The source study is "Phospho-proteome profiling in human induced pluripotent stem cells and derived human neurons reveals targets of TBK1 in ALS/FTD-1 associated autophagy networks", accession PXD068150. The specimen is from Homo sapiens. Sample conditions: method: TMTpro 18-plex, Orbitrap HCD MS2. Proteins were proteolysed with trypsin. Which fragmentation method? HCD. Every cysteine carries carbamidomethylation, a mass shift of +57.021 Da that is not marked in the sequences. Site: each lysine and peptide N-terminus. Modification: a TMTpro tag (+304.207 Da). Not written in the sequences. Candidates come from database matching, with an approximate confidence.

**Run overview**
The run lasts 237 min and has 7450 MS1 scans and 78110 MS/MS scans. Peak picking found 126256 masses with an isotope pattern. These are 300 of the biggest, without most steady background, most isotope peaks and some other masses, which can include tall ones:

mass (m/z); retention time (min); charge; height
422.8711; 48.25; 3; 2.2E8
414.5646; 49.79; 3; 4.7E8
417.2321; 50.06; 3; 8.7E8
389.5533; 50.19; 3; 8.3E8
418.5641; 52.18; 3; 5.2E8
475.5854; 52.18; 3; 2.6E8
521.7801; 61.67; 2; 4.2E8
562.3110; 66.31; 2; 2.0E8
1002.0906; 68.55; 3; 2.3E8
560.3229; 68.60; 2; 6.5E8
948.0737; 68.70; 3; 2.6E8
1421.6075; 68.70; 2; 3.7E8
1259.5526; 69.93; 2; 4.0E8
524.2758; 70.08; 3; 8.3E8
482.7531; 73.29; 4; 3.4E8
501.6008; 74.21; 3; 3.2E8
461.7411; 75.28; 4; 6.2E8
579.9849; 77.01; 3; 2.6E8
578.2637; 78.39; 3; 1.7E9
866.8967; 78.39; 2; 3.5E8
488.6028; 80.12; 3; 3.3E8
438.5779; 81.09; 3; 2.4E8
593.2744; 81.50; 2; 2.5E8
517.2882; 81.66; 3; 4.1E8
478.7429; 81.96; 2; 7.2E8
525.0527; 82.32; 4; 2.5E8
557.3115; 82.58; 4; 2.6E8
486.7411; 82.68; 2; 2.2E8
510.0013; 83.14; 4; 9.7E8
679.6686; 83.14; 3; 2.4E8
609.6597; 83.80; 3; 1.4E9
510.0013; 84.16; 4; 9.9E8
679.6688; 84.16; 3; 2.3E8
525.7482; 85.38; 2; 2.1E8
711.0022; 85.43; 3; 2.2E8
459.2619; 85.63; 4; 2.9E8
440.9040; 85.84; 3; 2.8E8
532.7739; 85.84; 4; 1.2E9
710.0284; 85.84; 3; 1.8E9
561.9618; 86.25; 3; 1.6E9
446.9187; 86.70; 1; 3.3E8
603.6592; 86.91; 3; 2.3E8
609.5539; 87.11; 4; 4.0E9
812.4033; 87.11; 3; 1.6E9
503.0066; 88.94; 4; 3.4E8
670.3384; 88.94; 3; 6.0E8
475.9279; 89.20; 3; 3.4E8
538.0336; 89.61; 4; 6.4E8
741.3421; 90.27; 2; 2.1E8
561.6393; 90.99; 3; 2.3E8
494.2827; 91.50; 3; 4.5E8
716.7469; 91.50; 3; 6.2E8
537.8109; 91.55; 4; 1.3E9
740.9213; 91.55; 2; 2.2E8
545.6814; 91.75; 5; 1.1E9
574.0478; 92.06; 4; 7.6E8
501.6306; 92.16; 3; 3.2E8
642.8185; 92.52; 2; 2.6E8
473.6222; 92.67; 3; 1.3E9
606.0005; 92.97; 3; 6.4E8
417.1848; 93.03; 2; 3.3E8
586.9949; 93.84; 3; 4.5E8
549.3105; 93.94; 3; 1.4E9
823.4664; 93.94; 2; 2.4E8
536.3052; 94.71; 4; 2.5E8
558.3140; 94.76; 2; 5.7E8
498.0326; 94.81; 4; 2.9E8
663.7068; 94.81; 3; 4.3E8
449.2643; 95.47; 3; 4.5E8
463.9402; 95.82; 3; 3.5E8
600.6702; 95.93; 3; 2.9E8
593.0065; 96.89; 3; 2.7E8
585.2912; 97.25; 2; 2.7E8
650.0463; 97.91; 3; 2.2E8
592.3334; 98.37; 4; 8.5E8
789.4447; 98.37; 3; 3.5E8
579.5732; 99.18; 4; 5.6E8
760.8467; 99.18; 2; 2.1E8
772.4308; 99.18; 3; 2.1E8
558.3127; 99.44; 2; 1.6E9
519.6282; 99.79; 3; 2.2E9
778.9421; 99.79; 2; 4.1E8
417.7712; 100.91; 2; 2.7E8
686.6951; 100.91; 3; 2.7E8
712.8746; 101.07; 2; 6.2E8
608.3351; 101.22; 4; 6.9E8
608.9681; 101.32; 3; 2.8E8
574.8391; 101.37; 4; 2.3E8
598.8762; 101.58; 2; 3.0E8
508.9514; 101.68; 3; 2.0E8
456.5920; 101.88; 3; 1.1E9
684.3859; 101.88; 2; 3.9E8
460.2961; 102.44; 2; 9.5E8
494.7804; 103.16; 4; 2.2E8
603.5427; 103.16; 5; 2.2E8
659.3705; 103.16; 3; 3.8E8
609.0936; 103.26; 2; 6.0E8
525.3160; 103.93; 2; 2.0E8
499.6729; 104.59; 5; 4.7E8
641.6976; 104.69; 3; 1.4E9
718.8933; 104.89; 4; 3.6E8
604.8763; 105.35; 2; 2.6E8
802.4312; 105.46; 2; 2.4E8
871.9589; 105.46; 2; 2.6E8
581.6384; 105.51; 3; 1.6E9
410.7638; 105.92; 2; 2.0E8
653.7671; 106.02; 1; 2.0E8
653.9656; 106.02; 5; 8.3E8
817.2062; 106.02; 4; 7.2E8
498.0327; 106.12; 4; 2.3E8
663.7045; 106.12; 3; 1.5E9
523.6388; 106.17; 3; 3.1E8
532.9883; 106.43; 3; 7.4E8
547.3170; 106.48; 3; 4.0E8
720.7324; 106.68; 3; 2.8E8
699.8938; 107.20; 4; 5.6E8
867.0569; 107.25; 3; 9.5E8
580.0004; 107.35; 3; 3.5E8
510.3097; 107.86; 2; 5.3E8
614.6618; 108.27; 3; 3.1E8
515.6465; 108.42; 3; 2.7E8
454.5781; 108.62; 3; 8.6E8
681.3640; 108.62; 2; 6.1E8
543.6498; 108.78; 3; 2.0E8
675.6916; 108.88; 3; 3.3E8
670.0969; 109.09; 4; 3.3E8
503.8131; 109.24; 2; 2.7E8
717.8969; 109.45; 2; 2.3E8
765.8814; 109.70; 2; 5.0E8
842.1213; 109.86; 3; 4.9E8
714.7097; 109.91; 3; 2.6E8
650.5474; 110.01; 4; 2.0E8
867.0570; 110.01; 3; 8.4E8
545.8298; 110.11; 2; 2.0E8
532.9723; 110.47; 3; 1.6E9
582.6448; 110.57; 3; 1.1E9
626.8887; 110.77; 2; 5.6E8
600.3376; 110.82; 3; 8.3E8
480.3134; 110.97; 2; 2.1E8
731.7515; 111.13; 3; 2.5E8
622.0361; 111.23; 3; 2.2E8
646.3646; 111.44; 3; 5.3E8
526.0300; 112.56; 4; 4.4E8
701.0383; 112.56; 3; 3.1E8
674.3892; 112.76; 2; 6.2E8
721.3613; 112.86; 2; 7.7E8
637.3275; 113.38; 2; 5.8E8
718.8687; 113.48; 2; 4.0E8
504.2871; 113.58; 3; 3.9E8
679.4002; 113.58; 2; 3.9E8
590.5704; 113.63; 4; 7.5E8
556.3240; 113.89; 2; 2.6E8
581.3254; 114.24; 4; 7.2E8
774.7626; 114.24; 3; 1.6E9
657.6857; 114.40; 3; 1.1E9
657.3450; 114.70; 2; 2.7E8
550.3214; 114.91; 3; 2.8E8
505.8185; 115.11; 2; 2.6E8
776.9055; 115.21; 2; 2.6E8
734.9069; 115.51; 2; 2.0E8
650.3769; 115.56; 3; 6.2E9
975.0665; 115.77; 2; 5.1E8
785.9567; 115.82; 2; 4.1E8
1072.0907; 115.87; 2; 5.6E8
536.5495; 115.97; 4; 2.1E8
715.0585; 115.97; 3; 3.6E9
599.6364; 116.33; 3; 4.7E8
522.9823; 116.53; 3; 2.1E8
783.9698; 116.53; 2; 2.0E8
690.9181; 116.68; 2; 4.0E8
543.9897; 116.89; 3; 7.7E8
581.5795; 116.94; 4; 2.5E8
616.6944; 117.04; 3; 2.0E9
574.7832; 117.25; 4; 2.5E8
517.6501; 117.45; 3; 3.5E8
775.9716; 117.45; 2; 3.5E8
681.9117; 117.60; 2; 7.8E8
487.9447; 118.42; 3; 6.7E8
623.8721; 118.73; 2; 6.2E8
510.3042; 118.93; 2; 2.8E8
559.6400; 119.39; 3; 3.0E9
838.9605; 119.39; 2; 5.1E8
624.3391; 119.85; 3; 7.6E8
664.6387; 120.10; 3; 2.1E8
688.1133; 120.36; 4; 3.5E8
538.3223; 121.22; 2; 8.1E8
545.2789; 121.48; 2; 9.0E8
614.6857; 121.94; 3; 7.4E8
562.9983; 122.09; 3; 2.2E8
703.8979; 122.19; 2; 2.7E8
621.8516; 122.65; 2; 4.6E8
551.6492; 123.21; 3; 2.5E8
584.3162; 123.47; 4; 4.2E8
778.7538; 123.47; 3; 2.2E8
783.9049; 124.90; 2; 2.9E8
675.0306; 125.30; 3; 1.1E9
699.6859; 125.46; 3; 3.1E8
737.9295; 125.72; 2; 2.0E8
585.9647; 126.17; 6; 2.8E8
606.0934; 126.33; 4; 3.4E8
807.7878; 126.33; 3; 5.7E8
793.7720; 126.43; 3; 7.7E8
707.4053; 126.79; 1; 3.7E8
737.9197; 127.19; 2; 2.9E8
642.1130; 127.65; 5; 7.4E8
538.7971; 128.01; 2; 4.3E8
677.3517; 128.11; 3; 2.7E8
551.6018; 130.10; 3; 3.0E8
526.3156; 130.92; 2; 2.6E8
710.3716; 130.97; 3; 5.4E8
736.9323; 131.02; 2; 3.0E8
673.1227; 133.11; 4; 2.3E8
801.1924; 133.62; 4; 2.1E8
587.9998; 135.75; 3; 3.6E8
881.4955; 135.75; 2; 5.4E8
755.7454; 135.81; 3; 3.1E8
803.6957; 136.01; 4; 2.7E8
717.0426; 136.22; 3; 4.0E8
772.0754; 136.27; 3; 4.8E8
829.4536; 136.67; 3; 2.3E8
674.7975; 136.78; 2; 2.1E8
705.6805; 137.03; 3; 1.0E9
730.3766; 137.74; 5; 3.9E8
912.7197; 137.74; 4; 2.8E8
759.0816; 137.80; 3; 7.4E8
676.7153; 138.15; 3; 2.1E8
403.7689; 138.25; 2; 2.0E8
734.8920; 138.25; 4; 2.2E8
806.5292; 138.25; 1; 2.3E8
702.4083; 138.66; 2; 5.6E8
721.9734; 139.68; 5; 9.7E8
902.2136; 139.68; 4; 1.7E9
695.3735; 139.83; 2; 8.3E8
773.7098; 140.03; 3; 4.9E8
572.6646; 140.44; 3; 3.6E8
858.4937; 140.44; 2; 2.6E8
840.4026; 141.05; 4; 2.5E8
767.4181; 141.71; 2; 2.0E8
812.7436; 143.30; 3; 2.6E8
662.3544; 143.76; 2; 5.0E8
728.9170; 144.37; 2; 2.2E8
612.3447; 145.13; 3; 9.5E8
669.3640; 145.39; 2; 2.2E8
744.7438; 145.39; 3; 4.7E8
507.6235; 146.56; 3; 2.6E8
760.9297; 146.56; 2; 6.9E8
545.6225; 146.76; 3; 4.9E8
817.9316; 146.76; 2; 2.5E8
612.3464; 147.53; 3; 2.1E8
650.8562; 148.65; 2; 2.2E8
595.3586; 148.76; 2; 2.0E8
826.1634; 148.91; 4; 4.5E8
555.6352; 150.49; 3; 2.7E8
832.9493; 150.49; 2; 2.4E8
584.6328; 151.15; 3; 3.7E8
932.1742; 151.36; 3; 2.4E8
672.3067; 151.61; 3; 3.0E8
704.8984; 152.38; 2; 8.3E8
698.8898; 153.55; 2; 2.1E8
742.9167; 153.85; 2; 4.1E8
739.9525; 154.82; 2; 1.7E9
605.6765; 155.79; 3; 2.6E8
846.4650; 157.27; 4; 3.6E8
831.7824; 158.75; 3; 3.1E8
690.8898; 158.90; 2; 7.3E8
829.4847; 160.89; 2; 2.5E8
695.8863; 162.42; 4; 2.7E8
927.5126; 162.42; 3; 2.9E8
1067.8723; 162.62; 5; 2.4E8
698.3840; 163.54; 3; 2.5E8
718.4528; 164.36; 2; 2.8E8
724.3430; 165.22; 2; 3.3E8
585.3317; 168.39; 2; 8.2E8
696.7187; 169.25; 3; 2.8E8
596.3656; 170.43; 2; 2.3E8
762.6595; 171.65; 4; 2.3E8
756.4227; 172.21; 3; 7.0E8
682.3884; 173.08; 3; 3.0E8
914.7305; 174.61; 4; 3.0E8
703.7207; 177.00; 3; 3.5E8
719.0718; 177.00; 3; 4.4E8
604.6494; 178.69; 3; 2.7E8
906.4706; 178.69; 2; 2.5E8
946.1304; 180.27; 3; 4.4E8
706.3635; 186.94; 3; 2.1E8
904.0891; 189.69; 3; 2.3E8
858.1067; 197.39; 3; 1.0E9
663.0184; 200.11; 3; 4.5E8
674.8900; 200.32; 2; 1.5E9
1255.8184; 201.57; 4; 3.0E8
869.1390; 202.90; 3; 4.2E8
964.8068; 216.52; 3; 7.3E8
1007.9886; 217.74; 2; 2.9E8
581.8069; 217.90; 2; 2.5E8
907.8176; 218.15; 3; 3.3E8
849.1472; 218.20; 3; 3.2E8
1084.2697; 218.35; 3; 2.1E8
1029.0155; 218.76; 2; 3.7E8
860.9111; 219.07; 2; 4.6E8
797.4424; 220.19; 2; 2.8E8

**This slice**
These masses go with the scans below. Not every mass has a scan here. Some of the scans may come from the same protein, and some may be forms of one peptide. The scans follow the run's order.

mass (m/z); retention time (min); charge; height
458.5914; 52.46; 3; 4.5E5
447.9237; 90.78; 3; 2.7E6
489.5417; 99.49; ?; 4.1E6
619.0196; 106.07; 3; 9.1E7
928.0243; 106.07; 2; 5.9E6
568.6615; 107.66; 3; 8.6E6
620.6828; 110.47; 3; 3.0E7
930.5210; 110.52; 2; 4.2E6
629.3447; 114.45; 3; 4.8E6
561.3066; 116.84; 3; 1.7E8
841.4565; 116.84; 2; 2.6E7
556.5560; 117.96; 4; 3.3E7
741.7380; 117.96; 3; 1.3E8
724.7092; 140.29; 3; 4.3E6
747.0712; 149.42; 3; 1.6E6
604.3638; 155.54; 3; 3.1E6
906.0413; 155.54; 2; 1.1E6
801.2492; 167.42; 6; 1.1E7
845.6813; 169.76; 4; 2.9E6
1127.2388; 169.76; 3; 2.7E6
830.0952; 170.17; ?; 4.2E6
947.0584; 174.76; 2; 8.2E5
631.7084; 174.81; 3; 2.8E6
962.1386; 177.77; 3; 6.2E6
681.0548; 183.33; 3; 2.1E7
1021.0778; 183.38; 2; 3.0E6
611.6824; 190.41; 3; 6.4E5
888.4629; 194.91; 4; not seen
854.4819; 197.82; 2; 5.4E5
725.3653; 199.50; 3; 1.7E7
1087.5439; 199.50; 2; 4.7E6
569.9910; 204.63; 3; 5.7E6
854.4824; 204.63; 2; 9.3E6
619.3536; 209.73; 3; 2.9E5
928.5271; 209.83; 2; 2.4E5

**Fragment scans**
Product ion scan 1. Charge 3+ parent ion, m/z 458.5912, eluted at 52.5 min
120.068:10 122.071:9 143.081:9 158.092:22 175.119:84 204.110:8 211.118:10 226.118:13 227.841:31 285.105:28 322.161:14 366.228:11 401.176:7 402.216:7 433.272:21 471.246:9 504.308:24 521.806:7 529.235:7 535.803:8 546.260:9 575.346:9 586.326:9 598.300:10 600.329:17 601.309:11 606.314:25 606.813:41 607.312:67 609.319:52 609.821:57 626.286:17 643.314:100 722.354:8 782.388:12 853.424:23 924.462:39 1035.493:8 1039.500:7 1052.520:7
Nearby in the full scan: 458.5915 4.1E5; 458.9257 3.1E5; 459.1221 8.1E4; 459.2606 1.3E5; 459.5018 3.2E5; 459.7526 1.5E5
First choice: QAARPQNER
Estimated probability: 99%
Close rivals: none in contention
Protein: Phosphofurin acidic cluster sorting protein 2 (PACS2, Q86VP3)
Peak annotations: 175.119 -> y(1) | 546.260 -> y(4) | 643.314 -> y(5) | 322.161 -> y(5)++ | 471.246 -> y(8)++ | 433.272 -> b(1) | 504.308 -> b(2) | 575.346 -> b(3) | 366.228 -> b(4)++ | 535.803 -> b(7)++ | 600.329 -> b(8)++ | 158.092 -> y(1)-NH3 | 401.176 -> y(3)-NH3 | 529.235 -> y(4)-NH3 | 626.286 -> y(5)-NH3 | 782.388 -> y(6)-NH3 | 853.424 -> y(7)-NH3 | 924.462 -> y(8)-NH3 | 143.081 -> int. AA | 226.118 -> int. PQ

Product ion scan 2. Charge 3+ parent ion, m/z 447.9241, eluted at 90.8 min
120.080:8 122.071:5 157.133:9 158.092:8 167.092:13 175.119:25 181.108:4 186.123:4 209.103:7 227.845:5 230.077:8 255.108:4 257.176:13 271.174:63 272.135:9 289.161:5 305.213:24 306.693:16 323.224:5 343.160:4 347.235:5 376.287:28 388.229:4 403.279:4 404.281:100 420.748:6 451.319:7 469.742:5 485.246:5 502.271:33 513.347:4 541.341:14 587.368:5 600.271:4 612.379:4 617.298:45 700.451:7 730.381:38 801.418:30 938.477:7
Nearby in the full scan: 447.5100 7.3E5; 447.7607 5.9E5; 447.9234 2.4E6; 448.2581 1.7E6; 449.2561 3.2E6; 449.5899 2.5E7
First choice: VHALN[Deamidated]NVNR
Estimated probability: 99%
Close rivals: none in contention
Protein: Utrophin (UTRN, P46939)
Peak annotations: 175.119 -> y(1) | 289.161 -> y(2) | 388.229 -> y(3) | 502.271 -> y(4) | 617.298 -> y(5) | 730.381 -> y(6) | 801.418 -> y(7) | 938.477 -> y(8) | 469.742 -> y(8)++ | 404.281 -> b(1) | 541.341 -> b(2) | 271.174 -> b(2)++ | 612.379 -> b(3) | 306.693 -> b(3)++ | 420.748 -> b(5)++ | 158.092 -> y(1)-NH3 | 272.135 -> y(2)-NH3 | 485.246 -> y(4)-NH3 | 600.271 -> y(5)-NH3 | 376.287 -> a(1) | 513.347 -> a(2) | 181.108 -> int. HA-CO | 209.103 -> int. HA | 230.077 -> int. N[Deamidated]N | 343.160 -> int. LN[Deamidated]N | 305.213 -> tag ion

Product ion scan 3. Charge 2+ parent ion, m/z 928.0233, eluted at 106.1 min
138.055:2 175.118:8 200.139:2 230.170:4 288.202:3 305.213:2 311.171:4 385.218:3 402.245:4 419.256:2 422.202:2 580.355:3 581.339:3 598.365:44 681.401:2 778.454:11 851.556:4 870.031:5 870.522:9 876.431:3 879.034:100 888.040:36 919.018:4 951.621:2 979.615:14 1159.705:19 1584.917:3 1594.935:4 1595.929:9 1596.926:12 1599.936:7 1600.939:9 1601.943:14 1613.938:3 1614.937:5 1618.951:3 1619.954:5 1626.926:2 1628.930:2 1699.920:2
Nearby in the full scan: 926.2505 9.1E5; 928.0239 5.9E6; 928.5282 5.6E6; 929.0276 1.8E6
First choice: NKQPT[Phospho]PVNIR
Estimated probability: 99%
Close rivals: none in contention
Protein: Chromatin target of PRMT1 protein (CHTOP, Q9Y3Y2)
Peak annotations: 175.118 -> y(1) | 288.202 -> y(2) | 402.245 -> y(3) | 598.365 -> y(5) | 876.431 -> y(7) | 419.256 -> b(1) | 851.556 -> b(2) | 979.615 -> b(3) | 385.218 -> y(3)-NH3 | 581.339 -> y(5)-NH3 | 681.401 -> y(6)-H3PO4 | 778.454 -> y(7)-H3PO4 | 1159.705 -> b(5)-H3PO4 | 580.355 -> b(5)-H3PO4++ | 951.621 -> a(3) | 879.034 -> parent-H3PO4++ | 919.018 -> parent-H2O++ | 311.171 -> int. PVN | 305.213 -> tag ion

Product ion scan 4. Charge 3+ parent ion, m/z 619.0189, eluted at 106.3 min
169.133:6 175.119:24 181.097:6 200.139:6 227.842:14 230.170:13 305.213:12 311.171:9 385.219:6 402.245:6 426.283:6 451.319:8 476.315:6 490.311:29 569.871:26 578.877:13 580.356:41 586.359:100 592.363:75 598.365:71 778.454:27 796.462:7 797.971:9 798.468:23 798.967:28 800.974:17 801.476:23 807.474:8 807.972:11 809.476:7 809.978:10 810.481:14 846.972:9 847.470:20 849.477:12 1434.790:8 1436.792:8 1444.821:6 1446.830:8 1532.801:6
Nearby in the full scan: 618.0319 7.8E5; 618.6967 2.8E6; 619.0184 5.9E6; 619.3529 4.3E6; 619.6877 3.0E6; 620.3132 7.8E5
Same neutral mass as scan 3, at another charge and at about the same time. Shared peaks include scan 3's y(1), y(3) and y(5).
First choice: NKQPT[Phospho]PVNIR
Estimated probability: 99%
Close rivals: none in contention
Protein: Chromatin target of PRMT1 protein (CHTOP, Q9Y3Y2)
Peak annotations: 175.119 -> y(1) | 402.245 -> y(3) | 598.365 -> y(5) | 1436.792 -> y(9) | 426.283 -> b(2)++ | 490.311 -> b(3)++ | 385.219 -> y(3)-NH3 | 778.454 -> y(7)-H3PO4 | 580.356 -> b(5)-H3PO4++ | 586.359 -> parent-H3PO4+++ | 311.171 -> int. PVN | 305.213 -> tag ion

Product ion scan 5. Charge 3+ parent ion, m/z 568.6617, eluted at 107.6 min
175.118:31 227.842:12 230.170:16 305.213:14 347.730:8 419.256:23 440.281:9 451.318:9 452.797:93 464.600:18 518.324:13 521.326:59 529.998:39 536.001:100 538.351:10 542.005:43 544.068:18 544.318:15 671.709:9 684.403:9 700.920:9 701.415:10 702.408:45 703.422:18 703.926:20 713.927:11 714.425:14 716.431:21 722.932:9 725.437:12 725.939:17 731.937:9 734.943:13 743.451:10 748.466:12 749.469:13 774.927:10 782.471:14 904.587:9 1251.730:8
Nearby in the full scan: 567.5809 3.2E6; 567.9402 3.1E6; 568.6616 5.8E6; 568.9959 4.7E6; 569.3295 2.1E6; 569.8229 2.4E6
First choice: NVTT[Phospho]PISKR
Estimated probability: 75%
Close rivals: NVT[Phospho]TPISKR [25%]
Protein: Abnormal spindle-like microcephaly-associated protein (ASPM, Q8IZT6)
Peak annotations for the first candidate: 175.118 -> y(1) | 347.730 -> y(3)++ | 904.587 -> y(5) | 452.797 -> y(5)++ | 419.256 -> b(1) | 518.324 -> b(2) | 702.408 -> b(4)-H3PO4 | 536.001 -> parent-H3PO4+++ | 305.213 -> tag ion

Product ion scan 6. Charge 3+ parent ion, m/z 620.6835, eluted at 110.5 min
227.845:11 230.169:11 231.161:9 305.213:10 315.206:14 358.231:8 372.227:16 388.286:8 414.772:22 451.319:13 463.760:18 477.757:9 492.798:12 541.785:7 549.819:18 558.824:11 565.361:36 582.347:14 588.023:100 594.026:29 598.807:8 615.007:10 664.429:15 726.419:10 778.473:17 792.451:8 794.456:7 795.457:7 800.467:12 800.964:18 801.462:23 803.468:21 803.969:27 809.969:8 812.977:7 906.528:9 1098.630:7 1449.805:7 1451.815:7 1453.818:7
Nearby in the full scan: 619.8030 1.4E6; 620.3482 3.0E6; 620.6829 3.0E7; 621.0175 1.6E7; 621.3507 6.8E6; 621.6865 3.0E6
First choice: RVS[Phospho]NIQNVNK
Estimated probability: 99%
Close rivals: none in contention
Protein: Abnormal spindle-like microcephaly-associated protein (ASPM, Q8IZT6)
Peak annotations: 451.319 -> y(1) | 565.361 -> y(2) | 664.429 -> y(3) | 778.473 -> y(4) | 906.528 -> y(5) | 231.161 -> b(1)++ | 477.757 -> b(5)++ | 541.785 -> b(6)++ | 598.807 -> b(7)++ | 558.824 -> y(7)-NH3++ | 315.206 -> b(3)-H3PO4++ | 372.227 -> b(4)-H3PO4++ | 492.798 -> b(6)-H3PO4++ | 1098.630 -> b(7)-H3PO4 | 549.819 -> b(7)-H3PO4++ | 588.023 -> parent-H3PO4+++ | 615.007 -> parent-NH3+++ | 305.213 -> tag ion

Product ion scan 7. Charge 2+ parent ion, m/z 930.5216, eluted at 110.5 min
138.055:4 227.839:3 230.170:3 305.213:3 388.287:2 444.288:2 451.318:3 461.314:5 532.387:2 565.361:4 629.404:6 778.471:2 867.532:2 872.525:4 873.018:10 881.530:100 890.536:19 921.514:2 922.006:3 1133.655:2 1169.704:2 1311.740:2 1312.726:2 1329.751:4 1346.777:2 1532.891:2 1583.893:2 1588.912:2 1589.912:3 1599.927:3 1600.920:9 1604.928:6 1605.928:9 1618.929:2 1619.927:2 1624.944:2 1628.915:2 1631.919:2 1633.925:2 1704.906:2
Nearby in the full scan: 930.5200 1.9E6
The same neutral mass as scan 6, at another charge and at about the same time. Shared peaks include that scan's y(1), y(2) and y(4).
First choice: RVS[Phospho]NIQNVNK
Estimated probability: 99%
Close rivals: none in contention
Protein: Abnormal spindle-like microcephaly-associated protein (ASPM, Q8IZT6)
Peak annotations: 451.318 -> y(1) | 565.361 -> y(2) | 778.471 -> y(4) | 1133.655 -> y(7) | 461.314 -> b(1) | 629.404 -> b(3)-H3PO4 | 1311.740 -> b(9)-H3PO4 | 532.387 -> a(2) | 881.530 -> parent-H3PO4++ | 921.514 -> parent-H2O++ | 922.006 -> parent-NH3++ | 305.213 -> tag ion

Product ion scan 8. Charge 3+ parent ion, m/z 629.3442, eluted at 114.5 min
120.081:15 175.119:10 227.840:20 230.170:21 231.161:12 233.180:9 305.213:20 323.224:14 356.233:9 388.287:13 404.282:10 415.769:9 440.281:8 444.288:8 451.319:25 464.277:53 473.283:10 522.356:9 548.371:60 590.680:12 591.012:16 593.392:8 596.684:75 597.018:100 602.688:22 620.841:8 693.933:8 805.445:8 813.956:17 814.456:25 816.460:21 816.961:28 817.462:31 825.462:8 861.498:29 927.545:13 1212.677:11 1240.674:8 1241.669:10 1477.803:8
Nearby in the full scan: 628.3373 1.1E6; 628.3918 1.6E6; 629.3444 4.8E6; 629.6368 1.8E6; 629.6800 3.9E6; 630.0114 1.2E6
First choice: RIHFS[Phospho]PSEPK
Estimated probability: 99%
Close rivals: none in contention
Protein: Abnormal spindle-like microcephaly-associated protein (ASPM, Q8IZT6)
Peak annotations: 451.319 -> y(1) | 548.371 -> y(2) | 861.498 -> y(5) | 231.161 -> b(1)++ | 356.233 -> b(3)++ | 927.545 -> b(5)-H3PO4 | 464.277 -> b(5)-H3PO4++ | 1240.674 -> b(8)-H3PO4 | 620.841 -> b(8)-H3PO4++ | 596.684 -> parent-H3PO4+++ | 120.081 -> F immonium | 305.213 -> tag ion | 597.018 -> parent-H3PO4+++ iso1 | 1241.669 -> b(8)-H3PO4 iso1

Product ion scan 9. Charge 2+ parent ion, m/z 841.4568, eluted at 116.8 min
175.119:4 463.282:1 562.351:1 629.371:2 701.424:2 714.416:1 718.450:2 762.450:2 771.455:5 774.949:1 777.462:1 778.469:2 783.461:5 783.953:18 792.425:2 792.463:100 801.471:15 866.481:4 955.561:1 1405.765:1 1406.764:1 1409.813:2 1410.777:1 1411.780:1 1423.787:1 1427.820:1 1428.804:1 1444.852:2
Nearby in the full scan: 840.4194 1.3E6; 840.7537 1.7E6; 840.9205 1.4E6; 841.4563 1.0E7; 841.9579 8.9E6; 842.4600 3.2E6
First choice: SAVRPAS[Phospho]LNLNR
Estimated probability: 90%
Close rivals: none in contention
Protein: Dedicator of cytokinesis protein 7 (DOCK7, Q96N67)
Peak annotations: 175.119 -> y(1) | 629.371 -> y(5) | 463.282 -> b(2) | 562.351 -> b(3) | 718.450 -> b(4) | 866.481 -> y(8)-H3PO4 | 701.424 -> b(4)-NH3 | 955.561 -> b(7)-H3PO4 | 1409.813 -> b(11)-H3PO4 | 792.463 -> parent-H3PO4++

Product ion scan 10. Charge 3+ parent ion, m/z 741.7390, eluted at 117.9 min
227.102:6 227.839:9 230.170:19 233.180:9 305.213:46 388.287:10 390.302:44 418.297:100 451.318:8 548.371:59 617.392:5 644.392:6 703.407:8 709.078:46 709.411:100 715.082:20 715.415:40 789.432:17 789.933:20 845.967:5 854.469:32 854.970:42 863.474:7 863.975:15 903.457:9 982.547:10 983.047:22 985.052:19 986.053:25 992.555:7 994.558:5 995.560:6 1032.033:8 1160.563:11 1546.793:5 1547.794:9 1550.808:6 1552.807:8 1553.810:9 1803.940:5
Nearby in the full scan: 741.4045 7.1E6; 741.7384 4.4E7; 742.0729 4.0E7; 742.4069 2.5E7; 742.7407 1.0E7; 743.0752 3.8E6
First choice: IPECQGSKS[Phospho]PK
Estimated probability: 95%
Close rivals: none in contention
Protein: Abnormal spindle-like microcephaly-associated protein (ASPM, Q8IZT6)
Peak annotations: 451.318 -> y(1) | 548.371 -> y(2) | 903.457 -> y(10)++ | 418.297 -> b(1) | 644.392 -> b(3) | 617.392 -> y(3)-H3PO4 | 854.469 -> y(10)-H3PO4++ | 789.432 -> b(9)-H3PO4++ | 390.302 -> a(1) | 709.078 -> parent-H3PO4+++ | 305.213 -> tag ion | 709.411 -> parent-H3PO4+++ iso1 | 789.933 -> b(9)-H3PO4++ iso1 | 854.970 -> y(10)-H3PO4++ iso1

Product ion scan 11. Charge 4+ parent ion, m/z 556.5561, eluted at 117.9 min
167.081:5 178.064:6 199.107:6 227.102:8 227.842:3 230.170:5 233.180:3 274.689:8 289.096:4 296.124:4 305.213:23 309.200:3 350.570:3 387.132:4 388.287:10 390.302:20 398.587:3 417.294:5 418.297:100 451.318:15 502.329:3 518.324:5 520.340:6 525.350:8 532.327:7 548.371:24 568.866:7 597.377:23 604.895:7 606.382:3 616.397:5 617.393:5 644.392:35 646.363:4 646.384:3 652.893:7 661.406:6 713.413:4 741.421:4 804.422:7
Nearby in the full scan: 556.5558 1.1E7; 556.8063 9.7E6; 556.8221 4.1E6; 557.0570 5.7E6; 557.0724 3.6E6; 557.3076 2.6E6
The same neutral mass as scan 10, at another charge and at about the same time. The peaks in common include that scan's b(1), b(3), y(1) and y(2).
First choice: IPECQGSKS[Phospho]PK
Estimated probability: 99%
Close rivals: none in contention
Protein: Abnormal spindle-like microcephaly-associated protein (ASPM, Q8IZT6)
Peak annotations: 451.318 -> y(1) | 548.371 -> y(2) | 274.689 -> y(2)++ | 646.363 -> y(6)++ | 418.297 -> b(1) | 644.392 -> b(3) | 804.422 -> b(4) | 617.393 -> y(3)-H3PO4 | 309.200 -> y(3)-H3PO4++ | 525.350 -> y(4)-H3PO4++ | 568.866 -> y(5)-H3PO4++ | 597.377 -> y(6)-H3PO4++ | 661.406 -> y(7)-H3PO4++ | 741.421 -> y(8)-H3PO4++ | 390.302 -> a(1) | 616.397 -> a(3) | 199.107 -> int. PE-CO | 227.102 -> int. PE | 289.096 -> int. CQ | 387.132 -> int. PEC | 502.329 -> int. SK-H2O | 520.340 -> int. SK | 305.213 -> tag ion

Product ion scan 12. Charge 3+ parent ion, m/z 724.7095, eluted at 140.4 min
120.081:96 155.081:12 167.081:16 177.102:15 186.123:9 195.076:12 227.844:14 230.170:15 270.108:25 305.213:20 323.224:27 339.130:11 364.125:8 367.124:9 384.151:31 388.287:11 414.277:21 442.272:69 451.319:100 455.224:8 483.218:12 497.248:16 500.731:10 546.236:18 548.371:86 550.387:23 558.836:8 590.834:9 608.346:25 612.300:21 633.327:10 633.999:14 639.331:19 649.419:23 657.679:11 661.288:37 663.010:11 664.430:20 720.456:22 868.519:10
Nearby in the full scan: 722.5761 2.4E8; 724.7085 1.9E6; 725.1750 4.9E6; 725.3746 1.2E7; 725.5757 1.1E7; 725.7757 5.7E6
First choice: HPS[Phospho]PCQFTIATPK
Estimated probability: 99%
Close rivals: none in contention
Protein: Histone-lysine N-methyltransferase 2D (KMT2D, O14686)
Peak annotations: 451.319 -> y(1) | 548.371 -> y(2) | 649.419 -> y(3) | 720.456 -> y(4) | 442.272 -> b(1) | 546.236 -> b(6)++ | 608.346 -> b(3)-H3PO4 | 497.248 -> b(6)-H3PO4++ | 661.288 -> b(8)-H2O++ | 414.277 -> a(1) | 120.081 -> F immonium | 305.213 -> tag ion

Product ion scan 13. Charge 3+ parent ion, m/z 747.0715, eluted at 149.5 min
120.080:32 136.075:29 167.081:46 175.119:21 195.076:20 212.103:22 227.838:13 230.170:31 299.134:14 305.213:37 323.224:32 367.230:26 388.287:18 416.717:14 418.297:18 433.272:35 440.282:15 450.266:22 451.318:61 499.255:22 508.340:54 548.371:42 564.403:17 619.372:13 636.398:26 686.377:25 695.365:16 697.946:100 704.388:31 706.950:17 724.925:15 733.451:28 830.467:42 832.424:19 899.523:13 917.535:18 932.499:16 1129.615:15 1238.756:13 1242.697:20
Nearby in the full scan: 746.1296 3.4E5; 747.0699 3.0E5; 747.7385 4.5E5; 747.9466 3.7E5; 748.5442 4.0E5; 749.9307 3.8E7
First choice: GAPSSPATGVLPS[Phospho]PQGK
Estimated probability: 99%
Close rivals: none in contention
Protein: Nucleoporin NUP188 (NUP188, Q5SRE5)
Peak annotations: 451.318 -> y(1) | 508.340 -> y(2) | 636.398 -> y(3) | 733.451 -> y(4) | 367.230 -> y(4)++ | 499.255 -> y(6)++ | 433.272 -> b(2) | 704.388 -> b(5) | 1129.615 -> b(10) | 1242.697 -> b(11) | 619.372 -> y(3)-NH3 | 899.523 -> y(6)-H3PO4 | 450.266 -> y(6)-H3PO4++ | 686.377 -> b(5)-H2O | 305.213 -> tag ion

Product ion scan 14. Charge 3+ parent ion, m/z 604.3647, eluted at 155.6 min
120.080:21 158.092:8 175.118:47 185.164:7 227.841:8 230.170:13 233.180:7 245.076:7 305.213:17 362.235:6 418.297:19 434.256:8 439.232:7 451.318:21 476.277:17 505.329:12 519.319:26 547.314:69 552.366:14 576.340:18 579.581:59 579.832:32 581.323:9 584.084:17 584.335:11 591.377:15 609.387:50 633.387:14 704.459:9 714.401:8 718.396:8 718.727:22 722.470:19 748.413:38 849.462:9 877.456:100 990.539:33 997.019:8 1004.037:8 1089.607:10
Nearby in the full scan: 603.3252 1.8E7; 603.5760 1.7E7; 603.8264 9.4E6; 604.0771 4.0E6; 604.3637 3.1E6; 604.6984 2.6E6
First choice: LSQDEIVLGTK
Estimated probability: 99%
Close rivals: none in contention
Protein: Kinesin light chain 2 (KLC2, Q9H0B6)
Peak annotations: 451.318 -> y(1) | 552.366 -> y(2) | 609.387 -> y(3) | 722.470 -> y(4) | 418.297 -> b(1) | 505.329 -> b(2) | 633.387 -> b(3) | 748.413 -> b(4) | 877.456 -> b(5) | 990.539 -> b(6) | 1089.607 -> b(7) | 591.377 -> y(3)-H2O | 704.459 -> y(4)-H2O | 849.462 -> a(5) | 245.076 -> int. DE | 305.213 -> tag ion

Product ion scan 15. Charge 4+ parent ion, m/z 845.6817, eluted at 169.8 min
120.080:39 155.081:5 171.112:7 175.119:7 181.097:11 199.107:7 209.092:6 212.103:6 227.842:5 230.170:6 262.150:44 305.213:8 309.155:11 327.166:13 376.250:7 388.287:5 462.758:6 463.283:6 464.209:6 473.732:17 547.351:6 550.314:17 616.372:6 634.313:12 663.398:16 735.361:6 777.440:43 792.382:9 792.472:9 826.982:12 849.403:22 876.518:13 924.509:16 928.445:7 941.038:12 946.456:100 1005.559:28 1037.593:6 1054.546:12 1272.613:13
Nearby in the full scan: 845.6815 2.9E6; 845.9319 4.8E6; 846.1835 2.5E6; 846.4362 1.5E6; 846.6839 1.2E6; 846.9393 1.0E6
First choice: ASSLNFLNKS[Phospho]VEEPTQPGGTGLSDSR
Estimated probability: 99%
Close rivals: none in contention
Protein: Kinesin light chain 2 (KLC2, Q9H0B6)
Peak annotations: 175.119 -> y(1) | 262.150 -> y(2) | 464.209 -> y(4) | 634.313 -> y(6) | 735.361 -> y(7) | 792.382 -> y(8) | 849.403 -> y(9) | 946.456 -> y(10) | 473.732 -> y(10)++ | 1272.613 -> y(13) | 376.250 -> b(1) | 463.283 -> b(2) | 550.314 -> b(3) | 663.398 -> b(4) | 777.440 -> b(5) | 924.509 -> b(6) | 1037.593 -> b(7) | 792.472 -> b(9)++ | 1054.546 -> b(13)++ | 928.445 -> y(10)-H2O | 826.982 -> b(10)-H3PO4++ | 876.518 -> b(11)-H3PO4++ | 941.038 -> b(12)-H3PO4++ | 1005.559 -> b(13)-H3PO4++ | 155.081 -> int. PG | 171.112 -> int. GL | 181.097 -> int. PT-H2O | 199.107 -> int. PT | 212.103 -> int. PGG | 309.155 -> int. PTQ-H2O | 327.166 -> int. PTQ | 547.351 -> int. NK | 120.080 -> F immonium | 305.213 -> tag ion

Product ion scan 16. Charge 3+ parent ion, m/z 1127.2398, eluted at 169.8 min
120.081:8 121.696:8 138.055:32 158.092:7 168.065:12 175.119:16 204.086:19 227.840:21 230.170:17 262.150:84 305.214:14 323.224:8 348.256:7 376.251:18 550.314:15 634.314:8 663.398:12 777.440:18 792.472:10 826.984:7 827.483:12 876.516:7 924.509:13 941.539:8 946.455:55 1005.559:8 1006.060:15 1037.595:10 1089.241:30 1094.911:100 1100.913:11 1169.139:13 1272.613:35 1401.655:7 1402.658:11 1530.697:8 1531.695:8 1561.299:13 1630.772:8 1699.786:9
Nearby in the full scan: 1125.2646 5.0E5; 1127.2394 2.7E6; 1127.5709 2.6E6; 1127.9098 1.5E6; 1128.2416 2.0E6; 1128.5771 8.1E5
The same neutral mass as scan 15, in a different charge state and at about the same time. The peaks in common include that scan's b(6), b(7), b(9)++, y(1), y(2), y(6), y(10) and y(13).
First choice: ASSLNFLNKS[Phospho]VEEPTQPGGTGLSDSR
Estimated probability: 99%
Close rivals: none in contention
Protein: Kinesin light chain 2 (KLC2, Q9H0B6)
Peak annotations: 175.119 -> y(1) | 262.150 -> y(2) | 634.314 -> y(6) | 946.455 -> y(10) | 1272.613 -> y(13) | 1401.655 -> y(14) | 1530.697 -> y(15) | 376.251 -> b(1) | 550.314 -> b(3) | 663.398 -> b(4) | 777.440 -> b(5) | 924.509 -> b(6) | 1037.595 -> b(7) | 792.472 -> b(9)++ | 158.092 -> y(1)-NH3 | 826.984 -> b(10)-H3PO4++ | 876.516 -> b(11)-H3PO4++ | 1005.559 -> b(13)-H3PO4++ | 348.256 -> a(1) | 120.081 -> F immonium | 305.214 -> tag ion | 827.483 -> b(10)-H3PO4++ iso1 | 1006.060 -> b(13)-H3PO4++ iso1 | 1402.658 -> y(14) iso1 | 1531.695 -> y(15) iso1

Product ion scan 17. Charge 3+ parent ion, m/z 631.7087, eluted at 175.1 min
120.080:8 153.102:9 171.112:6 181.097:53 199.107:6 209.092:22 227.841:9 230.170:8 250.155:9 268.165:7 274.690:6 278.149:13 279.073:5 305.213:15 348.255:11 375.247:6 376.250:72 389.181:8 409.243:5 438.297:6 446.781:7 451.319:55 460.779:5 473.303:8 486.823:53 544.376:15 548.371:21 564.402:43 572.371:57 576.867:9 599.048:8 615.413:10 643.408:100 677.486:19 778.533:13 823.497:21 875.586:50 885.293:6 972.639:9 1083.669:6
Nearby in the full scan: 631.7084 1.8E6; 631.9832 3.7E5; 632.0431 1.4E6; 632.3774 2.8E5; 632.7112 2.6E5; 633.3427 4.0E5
First choice: APVAPT[Phospho]PPTLIK
Estimated probability: 99%
Close rivals: none in contention
Protein: Histone-lysine N-methyltransferase 2D (KMT2D, O14686)
Peak annotations: 451.319 -> y(1) | 564.402 -> y(2) | 677.486 -> y(3) | 778.533 -> y(4) | 875.586 -> y(5) | 438.297 -> y(5)++ | 972.639 -> y(6) | 486.823 -> y(6)++ | 376.250 -> b(1) | 473.303 -> b(2) | 572.371 -> b(3) | 643.408 -> b(4) | 576.867 -> y(8)-H3PO4++ | 823.497 -> b(6)-H3PO4 | 348.255 -> a(1) | 544.376 -> a(3) | 615.413 -> a(4) | 599.048 -> parent-H3PO4+++ | 171.112 -> int. VA | 181.097 -> int. PT-H2O | 199.107 -> int. PT | 268.165 -> int. PVA | 279.073 -> int. PT[Phospho] | 409.243 -> int. PPTL | 305.213 -> tag ion

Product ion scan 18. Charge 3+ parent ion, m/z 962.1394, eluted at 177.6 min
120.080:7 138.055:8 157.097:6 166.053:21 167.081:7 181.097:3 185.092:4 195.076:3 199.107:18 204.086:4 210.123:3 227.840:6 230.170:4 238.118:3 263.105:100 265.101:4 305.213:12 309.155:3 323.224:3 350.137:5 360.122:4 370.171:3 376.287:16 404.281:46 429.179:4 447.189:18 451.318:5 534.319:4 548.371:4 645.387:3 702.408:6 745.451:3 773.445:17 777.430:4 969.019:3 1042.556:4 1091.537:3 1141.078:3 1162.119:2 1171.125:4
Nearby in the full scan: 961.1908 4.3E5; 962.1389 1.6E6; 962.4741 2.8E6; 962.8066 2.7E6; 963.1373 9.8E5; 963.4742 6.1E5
First choice: VPSGQPPNFVRS[Phospho]PGTGAFVGTPSPM[Oxidation]
Estimated probability: 45%
Close rivals: VPSGQPPNFVRSPGTGAFVGT[Phospho]PSPM[Oxidation] [35%]; VPSGQPPNFVRSPGT[Phospho]GAFVGTPSPM[Oxidation] [5%]
Protein: Histone-lysine N-methyltransferase 2D (KMT2D, O14686)
Peak annotations for the first candidate: 166.053 -> y(1) | 263.105 -> y(2) | 350.137 -> y(3) | 447.189 -> y(4) | 404.281 -> b(1) | 645.387 -> b(4) | 773.445 -> b(5) | 199.107 -> y(2)-CH4SO | 429.179 -> y(4)-H2O | 376.287 -> a(1) | 745.451 -> a(5) | 157.097 -> int. VG | 167.081 -> int. PS-H2O | 185.092 -> int. PS | 309.155 -> int. PPN | 370.171 -> int. PSGQ | 120.080 -> F immonium | 305.213 -> tag ion

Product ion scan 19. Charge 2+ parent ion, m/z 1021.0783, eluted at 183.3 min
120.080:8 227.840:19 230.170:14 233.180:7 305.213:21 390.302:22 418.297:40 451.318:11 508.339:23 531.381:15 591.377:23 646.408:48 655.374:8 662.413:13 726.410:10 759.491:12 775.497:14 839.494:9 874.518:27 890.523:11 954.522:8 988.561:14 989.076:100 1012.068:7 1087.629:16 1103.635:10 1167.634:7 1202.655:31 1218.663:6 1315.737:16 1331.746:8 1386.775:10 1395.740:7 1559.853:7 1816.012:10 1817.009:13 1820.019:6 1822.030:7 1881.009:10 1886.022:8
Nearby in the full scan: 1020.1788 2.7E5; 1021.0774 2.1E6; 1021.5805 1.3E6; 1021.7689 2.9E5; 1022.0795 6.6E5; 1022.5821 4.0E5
First choice: ILDIDNVDLAM[Oxidation]GK
Estimated probability: 99%
Close rivals: none in contention
Protein: Mitochondrial import inner membrane translocase subunit TIM44 (TIMM44, O43615)
Peak annotations: 451.318 -> y(1) | 508.339 -> y(2) | 655.374 -> y(3) | 726.410 -> y(4) | 839.494 -> y(5) | 954.522 -> y(6) | 1167.634 -> y(8) | 1395.740 -> y(10) | 418.297 -> b(1) | 531.381 -> b(2) | 646.408 -> b(3) | 759.491 -> b(4) | 874.518 -> b(5) | 988.561 -> b(6) | 1087.629 -> b(7) | 1202.655 -> b(8) | 1315.737 -> b(9) | 1386.775 -> b(10) | 591.377 -> y(3)-CH4SO | 662.413 -> y(4)-CH4SO | 775.497 -> y(5)-CH4SO | 890.523 -> y(6)-CH4SO | 1103.635 -> y(8)-CH4SO | 1218.663 -> y(9)-CH4SO | 1331.746 -> y(10)-CH4SO | 1559.853 -> y(12)-CH4SO | 390.302 -> a(1) | 989.076 -> parent-CH4SO++ | 1012.068 -> parent-H2O++ | 305.213 -> tag ion

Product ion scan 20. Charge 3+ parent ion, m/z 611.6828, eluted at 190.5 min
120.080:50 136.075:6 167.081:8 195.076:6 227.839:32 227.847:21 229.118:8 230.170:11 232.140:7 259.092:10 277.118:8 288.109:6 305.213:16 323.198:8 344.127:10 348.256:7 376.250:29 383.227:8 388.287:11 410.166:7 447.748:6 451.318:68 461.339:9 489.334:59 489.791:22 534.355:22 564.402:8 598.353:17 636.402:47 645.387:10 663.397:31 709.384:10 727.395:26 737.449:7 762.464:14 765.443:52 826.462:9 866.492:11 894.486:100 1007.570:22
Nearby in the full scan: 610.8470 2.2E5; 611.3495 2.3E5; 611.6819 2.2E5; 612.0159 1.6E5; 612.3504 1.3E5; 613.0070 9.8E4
First choice: AIFEELVEM[Oxidation]K
Estimated probability: 99%
Close rivals: none in contention
Protein: Abnormal spindle-like microcephaly-associated protein (ASPM, Q8IZT6)
Peak annotations: 451.318 -> y(1) | 598.353 -> y(2) | 727.395 -> y(3) | 826.462 -> y(4) | 376.250 -> b(1) | 489.334 -> b(2) | 636.402 -> b(3) | 765.443 -> b(4) | 894.486 -> b(5) | 1007.570 -> b(6) | 534.355 -> y(2)-CH4SO | 663.397 -> y(3)-CH4SO | 709.384 -> y(3)-H2O | 762.464 -> y(4)-CH4SO | 348.256 -> a(1) | 461.339 -> a(2) | 737.449 -> a(4) | 866.492 -> a(5) | 229.118 -> int. VE | 259.092 -> int. EE | 277.118 -> int. FE | 120.080 -> F immonium | 305.213 -> tag ion

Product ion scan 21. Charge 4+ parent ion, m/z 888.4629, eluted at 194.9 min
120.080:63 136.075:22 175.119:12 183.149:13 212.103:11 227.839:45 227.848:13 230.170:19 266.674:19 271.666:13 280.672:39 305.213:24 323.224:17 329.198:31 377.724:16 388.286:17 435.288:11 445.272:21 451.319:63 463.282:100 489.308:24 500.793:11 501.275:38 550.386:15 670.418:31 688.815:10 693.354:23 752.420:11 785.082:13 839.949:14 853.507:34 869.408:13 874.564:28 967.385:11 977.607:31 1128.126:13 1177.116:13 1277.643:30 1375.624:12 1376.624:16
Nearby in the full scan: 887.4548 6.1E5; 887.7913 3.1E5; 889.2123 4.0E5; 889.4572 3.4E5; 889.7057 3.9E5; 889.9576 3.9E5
First choice: GTPPPVFT[Phospho]PPLPKGTPPLTPSDS[Phospho]PQTR
Estimated probability: 35%
Close rivals: GTPPPVFTPPLPKGT[Phospho]PPLTPSDS[Phospho]PQTR [15%]; GTPPPVFT[Phospho]PPLPKGTPPLTPS[Phospho]DSPQTR [5%]
Protein: Zinc finger CCHC domain-containing protein 8 (ZCCHC8, Q6NZY4), if the peptide is right
Peak annotations for the first candidate: 175.119 -> y(1) | 501.275 -> y(4) | 967.385 -> y(8) | 1375.624 -> y(12) | 463.282 -> b(2) | 853.507 -> b(6) | 869.408 -> y(8)-H3PO4 | 1277.643 -> y(12)-H3PO4 | 1177.116 -> y(19)-NH3++ | 445.272 -> b(2)-H2O | 1128.126 -> b(16)-H2O++ | 435.288 -> a(2) | 120.080 -> F immonium | 305.213 -> tag ion | 1376.624 -> y(12) iso1

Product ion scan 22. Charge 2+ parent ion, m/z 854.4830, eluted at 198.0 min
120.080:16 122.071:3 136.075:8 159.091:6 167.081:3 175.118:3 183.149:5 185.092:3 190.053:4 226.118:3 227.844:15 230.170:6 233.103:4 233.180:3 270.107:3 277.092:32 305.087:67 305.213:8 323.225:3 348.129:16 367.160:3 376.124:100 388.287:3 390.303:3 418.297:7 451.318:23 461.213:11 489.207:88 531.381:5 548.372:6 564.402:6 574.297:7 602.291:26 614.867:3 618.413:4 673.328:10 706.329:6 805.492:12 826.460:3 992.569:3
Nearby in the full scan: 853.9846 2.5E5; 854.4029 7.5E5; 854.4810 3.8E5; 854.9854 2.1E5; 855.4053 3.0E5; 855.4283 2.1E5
First choice: ILSPDS[Phospho]FIK
Estimated probability: 85%
Close rivals: none in contention
Protein: Abnormal spindle-like microcephaly-associated protein (ASPM, Q8IZT6)
Peak annotations: 451.318 -> y(1) | 564.402 -> y(2) | 418.297 -> b(1) | 531.381 -> b(2) | 618.413 -> b(3) | 992.569 -> y(6)-H3PO4 | 390.303 -> a(1) | 805.492 -> parent-H3PO4++ | 120.080 -> F immonium | 305.213 -> tag ion

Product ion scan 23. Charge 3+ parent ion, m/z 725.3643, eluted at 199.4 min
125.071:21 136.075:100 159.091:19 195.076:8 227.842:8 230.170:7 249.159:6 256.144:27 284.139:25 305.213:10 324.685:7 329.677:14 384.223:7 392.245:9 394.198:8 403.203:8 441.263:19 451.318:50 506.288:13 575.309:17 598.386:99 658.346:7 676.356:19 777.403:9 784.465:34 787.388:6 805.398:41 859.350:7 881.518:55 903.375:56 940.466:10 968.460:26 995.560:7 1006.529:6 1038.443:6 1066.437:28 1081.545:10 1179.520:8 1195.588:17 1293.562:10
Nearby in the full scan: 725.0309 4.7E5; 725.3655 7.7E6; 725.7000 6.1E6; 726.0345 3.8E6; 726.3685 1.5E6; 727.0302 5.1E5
First choice: SNS[Phospho]TEYLNPWFK
Estimated probability: 90%
Close rivals: SNST[Phospho]EYLNPWFK [10%]
Protein: Isoform 2 of Disintegrin and metalloproteinase domain-containing protein 22 (ADAM22, Q9P0K1-2)
Peak annotations for the first candidate: 451.318 -> y(1) | 598.386 -> y(2) | 784.465 -> y(3) | 881.518 -> y(4) | 441.263 -> y(4)++ | 995.560 -> y(5) | 392.245 -> b(1) | 506.288 -> b(2) | 903.375 -> b(5) | 1066.437 -> b(6) | 1179.520 -> b(7) | 1293.562 -> b(8) | 384.223 -> y(3)-NH3++ | 575.309 -> b(3)-H3PO4 | 676.356 -> b(4)-H3PO4 | 805.398 -> b(5)-H3PO4 | 968.460 -> b(6)-H3PO4 | 1081.545 -> b(7)-H3PO4 | 1195.588 -> b(8)-H3PO4 | 1038.443 -> a(6) | 256.144 -> int. PW-CO | 284.139 -> int. PW | 136.075 -> Y immonium | 159.091 -> W immonium | 305.213 -> tag ion

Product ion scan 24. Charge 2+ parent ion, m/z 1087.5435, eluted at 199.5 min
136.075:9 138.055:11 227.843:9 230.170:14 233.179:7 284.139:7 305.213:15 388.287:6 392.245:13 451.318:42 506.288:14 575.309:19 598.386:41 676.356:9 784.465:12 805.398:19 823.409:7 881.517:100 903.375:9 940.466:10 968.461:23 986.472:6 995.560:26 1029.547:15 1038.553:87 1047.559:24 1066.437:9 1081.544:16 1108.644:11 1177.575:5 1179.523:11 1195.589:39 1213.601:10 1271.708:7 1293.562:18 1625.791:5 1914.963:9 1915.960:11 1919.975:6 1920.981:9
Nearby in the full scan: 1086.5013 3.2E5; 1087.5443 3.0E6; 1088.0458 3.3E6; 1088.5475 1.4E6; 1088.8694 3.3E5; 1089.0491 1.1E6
Same neutral mass as scan 23, in a different charge state and at about the same time. Recurring here: that scan's b(6), b(7), b(8), y(1), y(2), y(3), y(4) and y(5).
First choice: SNS[Phospho]TEYLNPWFK
Estimated probability: 90%
Close rivals: SNST[Phospho]EYLNPWFK [10%]
Protein: Isoform 2 of Disintegrin and metalloproteinase domain-containing protein 22 (ADAM22, Q9P0K1-2)
Peak annotations for the first candidate: 451.318 -> y(1) | 598.386 -> y(2) | 784.465 -> y(3) | 881.517 -> y(4) | 995.560 -> y(5) | 1108.644 -> y(6) | 1271.708 -> y(7) | 392.245 -> b(1) | 506.288 -> b(2) | 903.375 -> b(5) | 1066.437 -> b(6) | 1179.523 -> b(7) | 1293.562 -> b(8) | 575.309 -> b(3)-H3PO4 | 676.356 -> b(4)-H3PO4 | 805.398 -> b(5)-H3PO4 | 968.461 -> b(6)-H3PO4 | 1081.544 -> b(7)-H3PO4 | 1195.589 -> b(8)-H3PO4 | 1625.791 -> b(11)-H3PO4 | 1038.553 -> parent-H3PO4++ | 284.139 -> int. PW | 136.075 -> Y immonium | 305.213 -> tag ion

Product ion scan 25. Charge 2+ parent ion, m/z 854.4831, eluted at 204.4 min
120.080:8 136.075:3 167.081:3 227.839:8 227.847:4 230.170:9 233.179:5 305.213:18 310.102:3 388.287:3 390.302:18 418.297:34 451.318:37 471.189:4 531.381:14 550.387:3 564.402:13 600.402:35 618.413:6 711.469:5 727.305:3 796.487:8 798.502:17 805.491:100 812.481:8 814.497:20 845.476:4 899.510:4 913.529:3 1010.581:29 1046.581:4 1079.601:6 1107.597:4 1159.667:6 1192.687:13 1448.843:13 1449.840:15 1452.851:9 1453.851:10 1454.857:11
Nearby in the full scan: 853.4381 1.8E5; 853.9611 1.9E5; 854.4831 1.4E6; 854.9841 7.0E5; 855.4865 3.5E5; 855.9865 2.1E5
Same precursor as scan 22, but 6 min later. A modification may sit on another residue here, which would move the fragments between the two sites. Shared peaks include that scan's b(1), b(2), y(1) and y(2).
First choice: ILS[Phospho]PDSFIK
Estimated probability: 99%
Close rivals: none in contention
Protein: Abnormal spindle-like microcephaly-associated protein (ASPM, Q8IZT6)
Peak annotations: 451.318 -> y(1) | 564.402 -> y(2) | 711.469 -> y(3) | 798.502 -> y(4) | 913.529 -> y(5) | 1010.581 -> y(6) | 418.297 -> b(1) | 531.381 -> b(2) | 1079.601 -> y(7)-H3PO4 | 1192.687 -> y(8)-H3PO4 | 600.402 -> b(3)-H3PO4 | 812.481 -> b(5)-H3PO4 | 899.510 -> b(6)-H3PO4 | 1046.581 -> b(7)-H3PO4 | 1159.667 -> b(8)-H3PO4 | 390.302 -> a(1) | 805.491 -> parent-H3PO4++ | 845.476 -> parent-H2O++ | 120.080 -> F immonium | 305.213 -> tag ion

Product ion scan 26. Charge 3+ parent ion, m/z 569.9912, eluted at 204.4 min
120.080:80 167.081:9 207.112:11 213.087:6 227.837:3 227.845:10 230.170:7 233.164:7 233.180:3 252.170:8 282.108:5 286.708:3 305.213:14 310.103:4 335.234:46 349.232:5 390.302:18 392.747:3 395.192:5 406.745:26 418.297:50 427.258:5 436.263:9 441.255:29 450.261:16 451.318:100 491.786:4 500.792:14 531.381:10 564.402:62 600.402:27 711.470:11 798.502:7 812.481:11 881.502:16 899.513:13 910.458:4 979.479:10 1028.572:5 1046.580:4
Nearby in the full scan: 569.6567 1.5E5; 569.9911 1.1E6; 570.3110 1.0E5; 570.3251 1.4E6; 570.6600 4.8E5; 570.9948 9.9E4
Same neutral mass as scan 25, at another charge and at about the same time. Shared peaks include that scan's b(1), b(2), y(1), y(2), y(3) and y(4).
First choice: ILS[Phospho]PDSFIK
Estimated probability: 99%
Close rivals: none in contention
Protein: Abnormal spindle-like microcephaly-associated protein (ASPM, Q8IZT6)
Peak annotations: 451.318 -> y(1) | 564.402 -> y(2) | 711.470 -> y(3) | 798.502 -> y(4) | 418.297 -> b(1) | 531.381 -> b(2) | 910.458 -> b(5) | 600.402 -> b(3)-H3PO4 | 812.481 -> b(5)-H3PO4 | 899.513 -> b(6)-H3PO4 | 979.479 -> b(6)-H2O | 1046.580 -> b(7)-H3PO4 | 390.302 -> a(1) | 213.087 -> int. PD | 120.080 -> F immonium | 305.213 -> tag ion

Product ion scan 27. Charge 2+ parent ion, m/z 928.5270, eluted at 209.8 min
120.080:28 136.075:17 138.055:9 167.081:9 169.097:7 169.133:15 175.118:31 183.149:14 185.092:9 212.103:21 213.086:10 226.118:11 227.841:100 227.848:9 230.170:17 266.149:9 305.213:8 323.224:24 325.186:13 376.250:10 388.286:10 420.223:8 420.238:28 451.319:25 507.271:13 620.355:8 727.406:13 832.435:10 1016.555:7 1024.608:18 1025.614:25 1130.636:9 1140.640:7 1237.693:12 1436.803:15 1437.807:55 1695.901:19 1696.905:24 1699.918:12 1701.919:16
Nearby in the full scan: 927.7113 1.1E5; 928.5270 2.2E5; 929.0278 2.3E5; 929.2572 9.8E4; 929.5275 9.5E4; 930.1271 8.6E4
First choice: N[Deamidated]SLPDALLPNLLDR
Estimated probability: 99%
Close rivals: none in contention
Protein: Dedicator of cytokinesis protein 7 (DOCK7, Q96N67)
Peak annotations: 175.118 -> y(1) | 727.406 -> y(6) | 1024.608 -> y(9) | 1436.803 -> y(13) | 420.238 -> b(1) | 507.271 -> b(2) | 620.355 -> b(3) | 832.435 -> b(5) | 1016.555 -> b(7) | 325.186 -> int. LPN | 305.213 -> tag ion

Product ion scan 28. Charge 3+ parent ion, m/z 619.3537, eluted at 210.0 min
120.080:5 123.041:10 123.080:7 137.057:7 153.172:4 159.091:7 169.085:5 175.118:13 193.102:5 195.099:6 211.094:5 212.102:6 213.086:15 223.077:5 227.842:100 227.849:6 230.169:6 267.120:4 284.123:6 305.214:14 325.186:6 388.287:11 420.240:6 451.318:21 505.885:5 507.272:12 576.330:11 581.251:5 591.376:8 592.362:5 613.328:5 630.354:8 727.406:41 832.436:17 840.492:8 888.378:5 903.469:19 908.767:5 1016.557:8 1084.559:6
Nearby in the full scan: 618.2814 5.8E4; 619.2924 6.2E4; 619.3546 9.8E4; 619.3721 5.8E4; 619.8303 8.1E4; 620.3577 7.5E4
The same neutral mass as scan 27, at another charge and at about the same time. The peaks in common include that scan's b(1), b(2), b(5), b(7), y(1) and y(6).
First choice: N[Deamidated]SLPDALLPNLLDR
Estimated probability: 99%
Close rivals: none in contention
Protein: Dedicator of cytokinesis protein 7 (DOCK7, Q96N67)
Peak annotations: 175.118 -> y(1) | 630.354 -> y(5) | 727.406 -> y(6) | 840.492 -> y(7) | 420.240 -> b(1) | 507.272 -> b(2) | 832.436 -> b(5) | 903.469 -> b(6) | 1016.557 -> b(7) | 613.328 -> y(5)-NH3 | 592.362 -> a(3) | 284.123 -> int. PDA | 325.186 -> int. LPN | 305.214 -> tag ion

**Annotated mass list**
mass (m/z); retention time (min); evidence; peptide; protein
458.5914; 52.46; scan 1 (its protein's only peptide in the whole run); QAARPQNER; PACS2 (rests on one peptide)
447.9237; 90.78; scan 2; VHALN[Deamidated]NVNR; UTRN
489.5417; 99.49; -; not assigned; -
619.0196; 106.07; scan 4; NKQPT[Phospho]PVNIR; CHTOP
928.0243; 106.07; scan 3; NKQPT[Phospho]PVNIR; CHTOP
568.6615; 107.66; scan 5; NVTT[Phospho]PISKR (site uncertain); ASPM
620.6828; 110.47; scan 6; RVS[Phospho]NIQNVNK; ASPM
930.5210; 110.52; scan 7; RVS[Phospho]NIQNVNK; ASPM
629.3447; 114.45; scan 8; RIHFS[Phospho]PSEPK; ASPM
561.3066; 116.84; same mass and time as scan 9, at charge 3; SAVRPAS[Phospho]LNLNR; DOCK7
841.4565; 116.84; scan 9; SAVRPAS[Phospho]LNLNR; DOCK7
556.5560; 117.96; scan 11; IPECQGSKS[Phospho]PK; ASPM
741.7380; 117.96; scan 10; IPECQGSKS[Phospho]PK; ASPM
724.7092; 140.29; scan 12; HPS[Phospho]PCQFTIATPK; KMT2D
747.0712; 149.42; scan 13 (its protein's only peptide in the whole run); GAPSSPATGVLPS[Phospho]PQGK; NUP188 (rests on one peptide)
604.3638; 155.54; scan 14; LSQDEIVLGTK; KLC2
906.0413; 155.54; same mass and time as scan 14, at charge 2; LSQDEIVLGTK; KLC2
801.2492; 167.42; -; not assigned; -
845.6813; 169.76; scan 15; ASSLNFLNKS[Phospho]VEEPTQPGGTGLSDSR; KLC2
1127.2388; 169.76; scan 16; ASSLNFLNKS[Phospho]VEEPTQPGGTGLSDSR; KLC2
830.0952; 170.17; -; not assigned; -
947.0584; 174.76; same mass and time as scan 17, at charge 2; APVAPT[Phospho]PPTLIK; KMT2D
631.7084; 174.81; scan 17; APVAPT[Phospho]PPTLIK; KMT2D
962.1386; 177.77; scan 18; VPSGQPPNFVRS[Phospho]PGTGAFVGTPSPM[Oxidation] (site uncertain); KMT2D
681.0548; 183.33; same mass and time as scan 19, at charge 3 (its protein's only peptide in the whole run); ILDIDNVDLAM[Oxidation]GK; TIMM44 (rests on one peptide)
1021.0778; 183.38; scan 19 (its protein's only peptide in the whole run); ILDIDNVDLAM[Oxidation]GK; TIMM44 (rests on one peptide)
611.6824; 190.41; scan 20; AIFEELVEM[Oxidation]K; ASPM
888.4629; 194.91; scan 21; GTPPPVFT[Phospho]PPLPKGTPPLTPSDS[Phospho]PQTR (only a guess); ZCCHC8, if the peptide is right
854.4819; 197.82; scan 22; ILSPDS[Phospho]FIK; ASPM
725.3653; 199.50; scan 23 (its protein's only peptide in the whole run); SNS[Phospho]TEYLNPWFK (site uncertain); ADAM22 (rests on one peptide)
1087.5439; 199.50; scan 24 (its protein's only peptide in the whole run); SNS[Phospho]TEYLNPWFK (site uncertain); ADAM22 (rests on one peptide)
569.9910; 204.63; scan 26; ILS[Phospho]PDSFIK; ASPM
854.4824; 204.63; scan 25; ILS[Phospho]PDSFIK; ASPM
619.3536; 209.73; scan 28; N[Deamidated]SLPDALLPNLLDR; DOCK7
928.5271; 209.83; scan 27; N[Deamidated]SLPDALLPNLLDR; DOCK7

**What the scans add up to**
- Scans 5, 6, 7, 8, 10, 11, 20, 22, 25 and 26: 6 peptides of Abnormal spindle-like microcephaly-associated protein (ASPM, Q8IZT6). These scans cover residues 168-177, 365-373, 438-458, 601-610 and 619-627 of its 3477 residues.
- Scans 9, 27 and 28: 2 peptides of Dedicator of cytokinesis protein 7 (DOCK7, Q96N67). These scans cover residues 200-213 and 882-893 of its 2140 residues.
- Scans 12, 17 and 18: 3 peptides of Histone-lysine N-methyltransferase 2D (KMT2D, O14686). These scans cover residues 1190-1201, 2510-2534 and 3128-3140 of its 5537 residues.
- Scans 14, 15 and 16: 2 peptides of Kinesin light chain 2 (KLC2, Q9H0B6). These scans cover residues 12-22 and 580-605 of its 622 residues.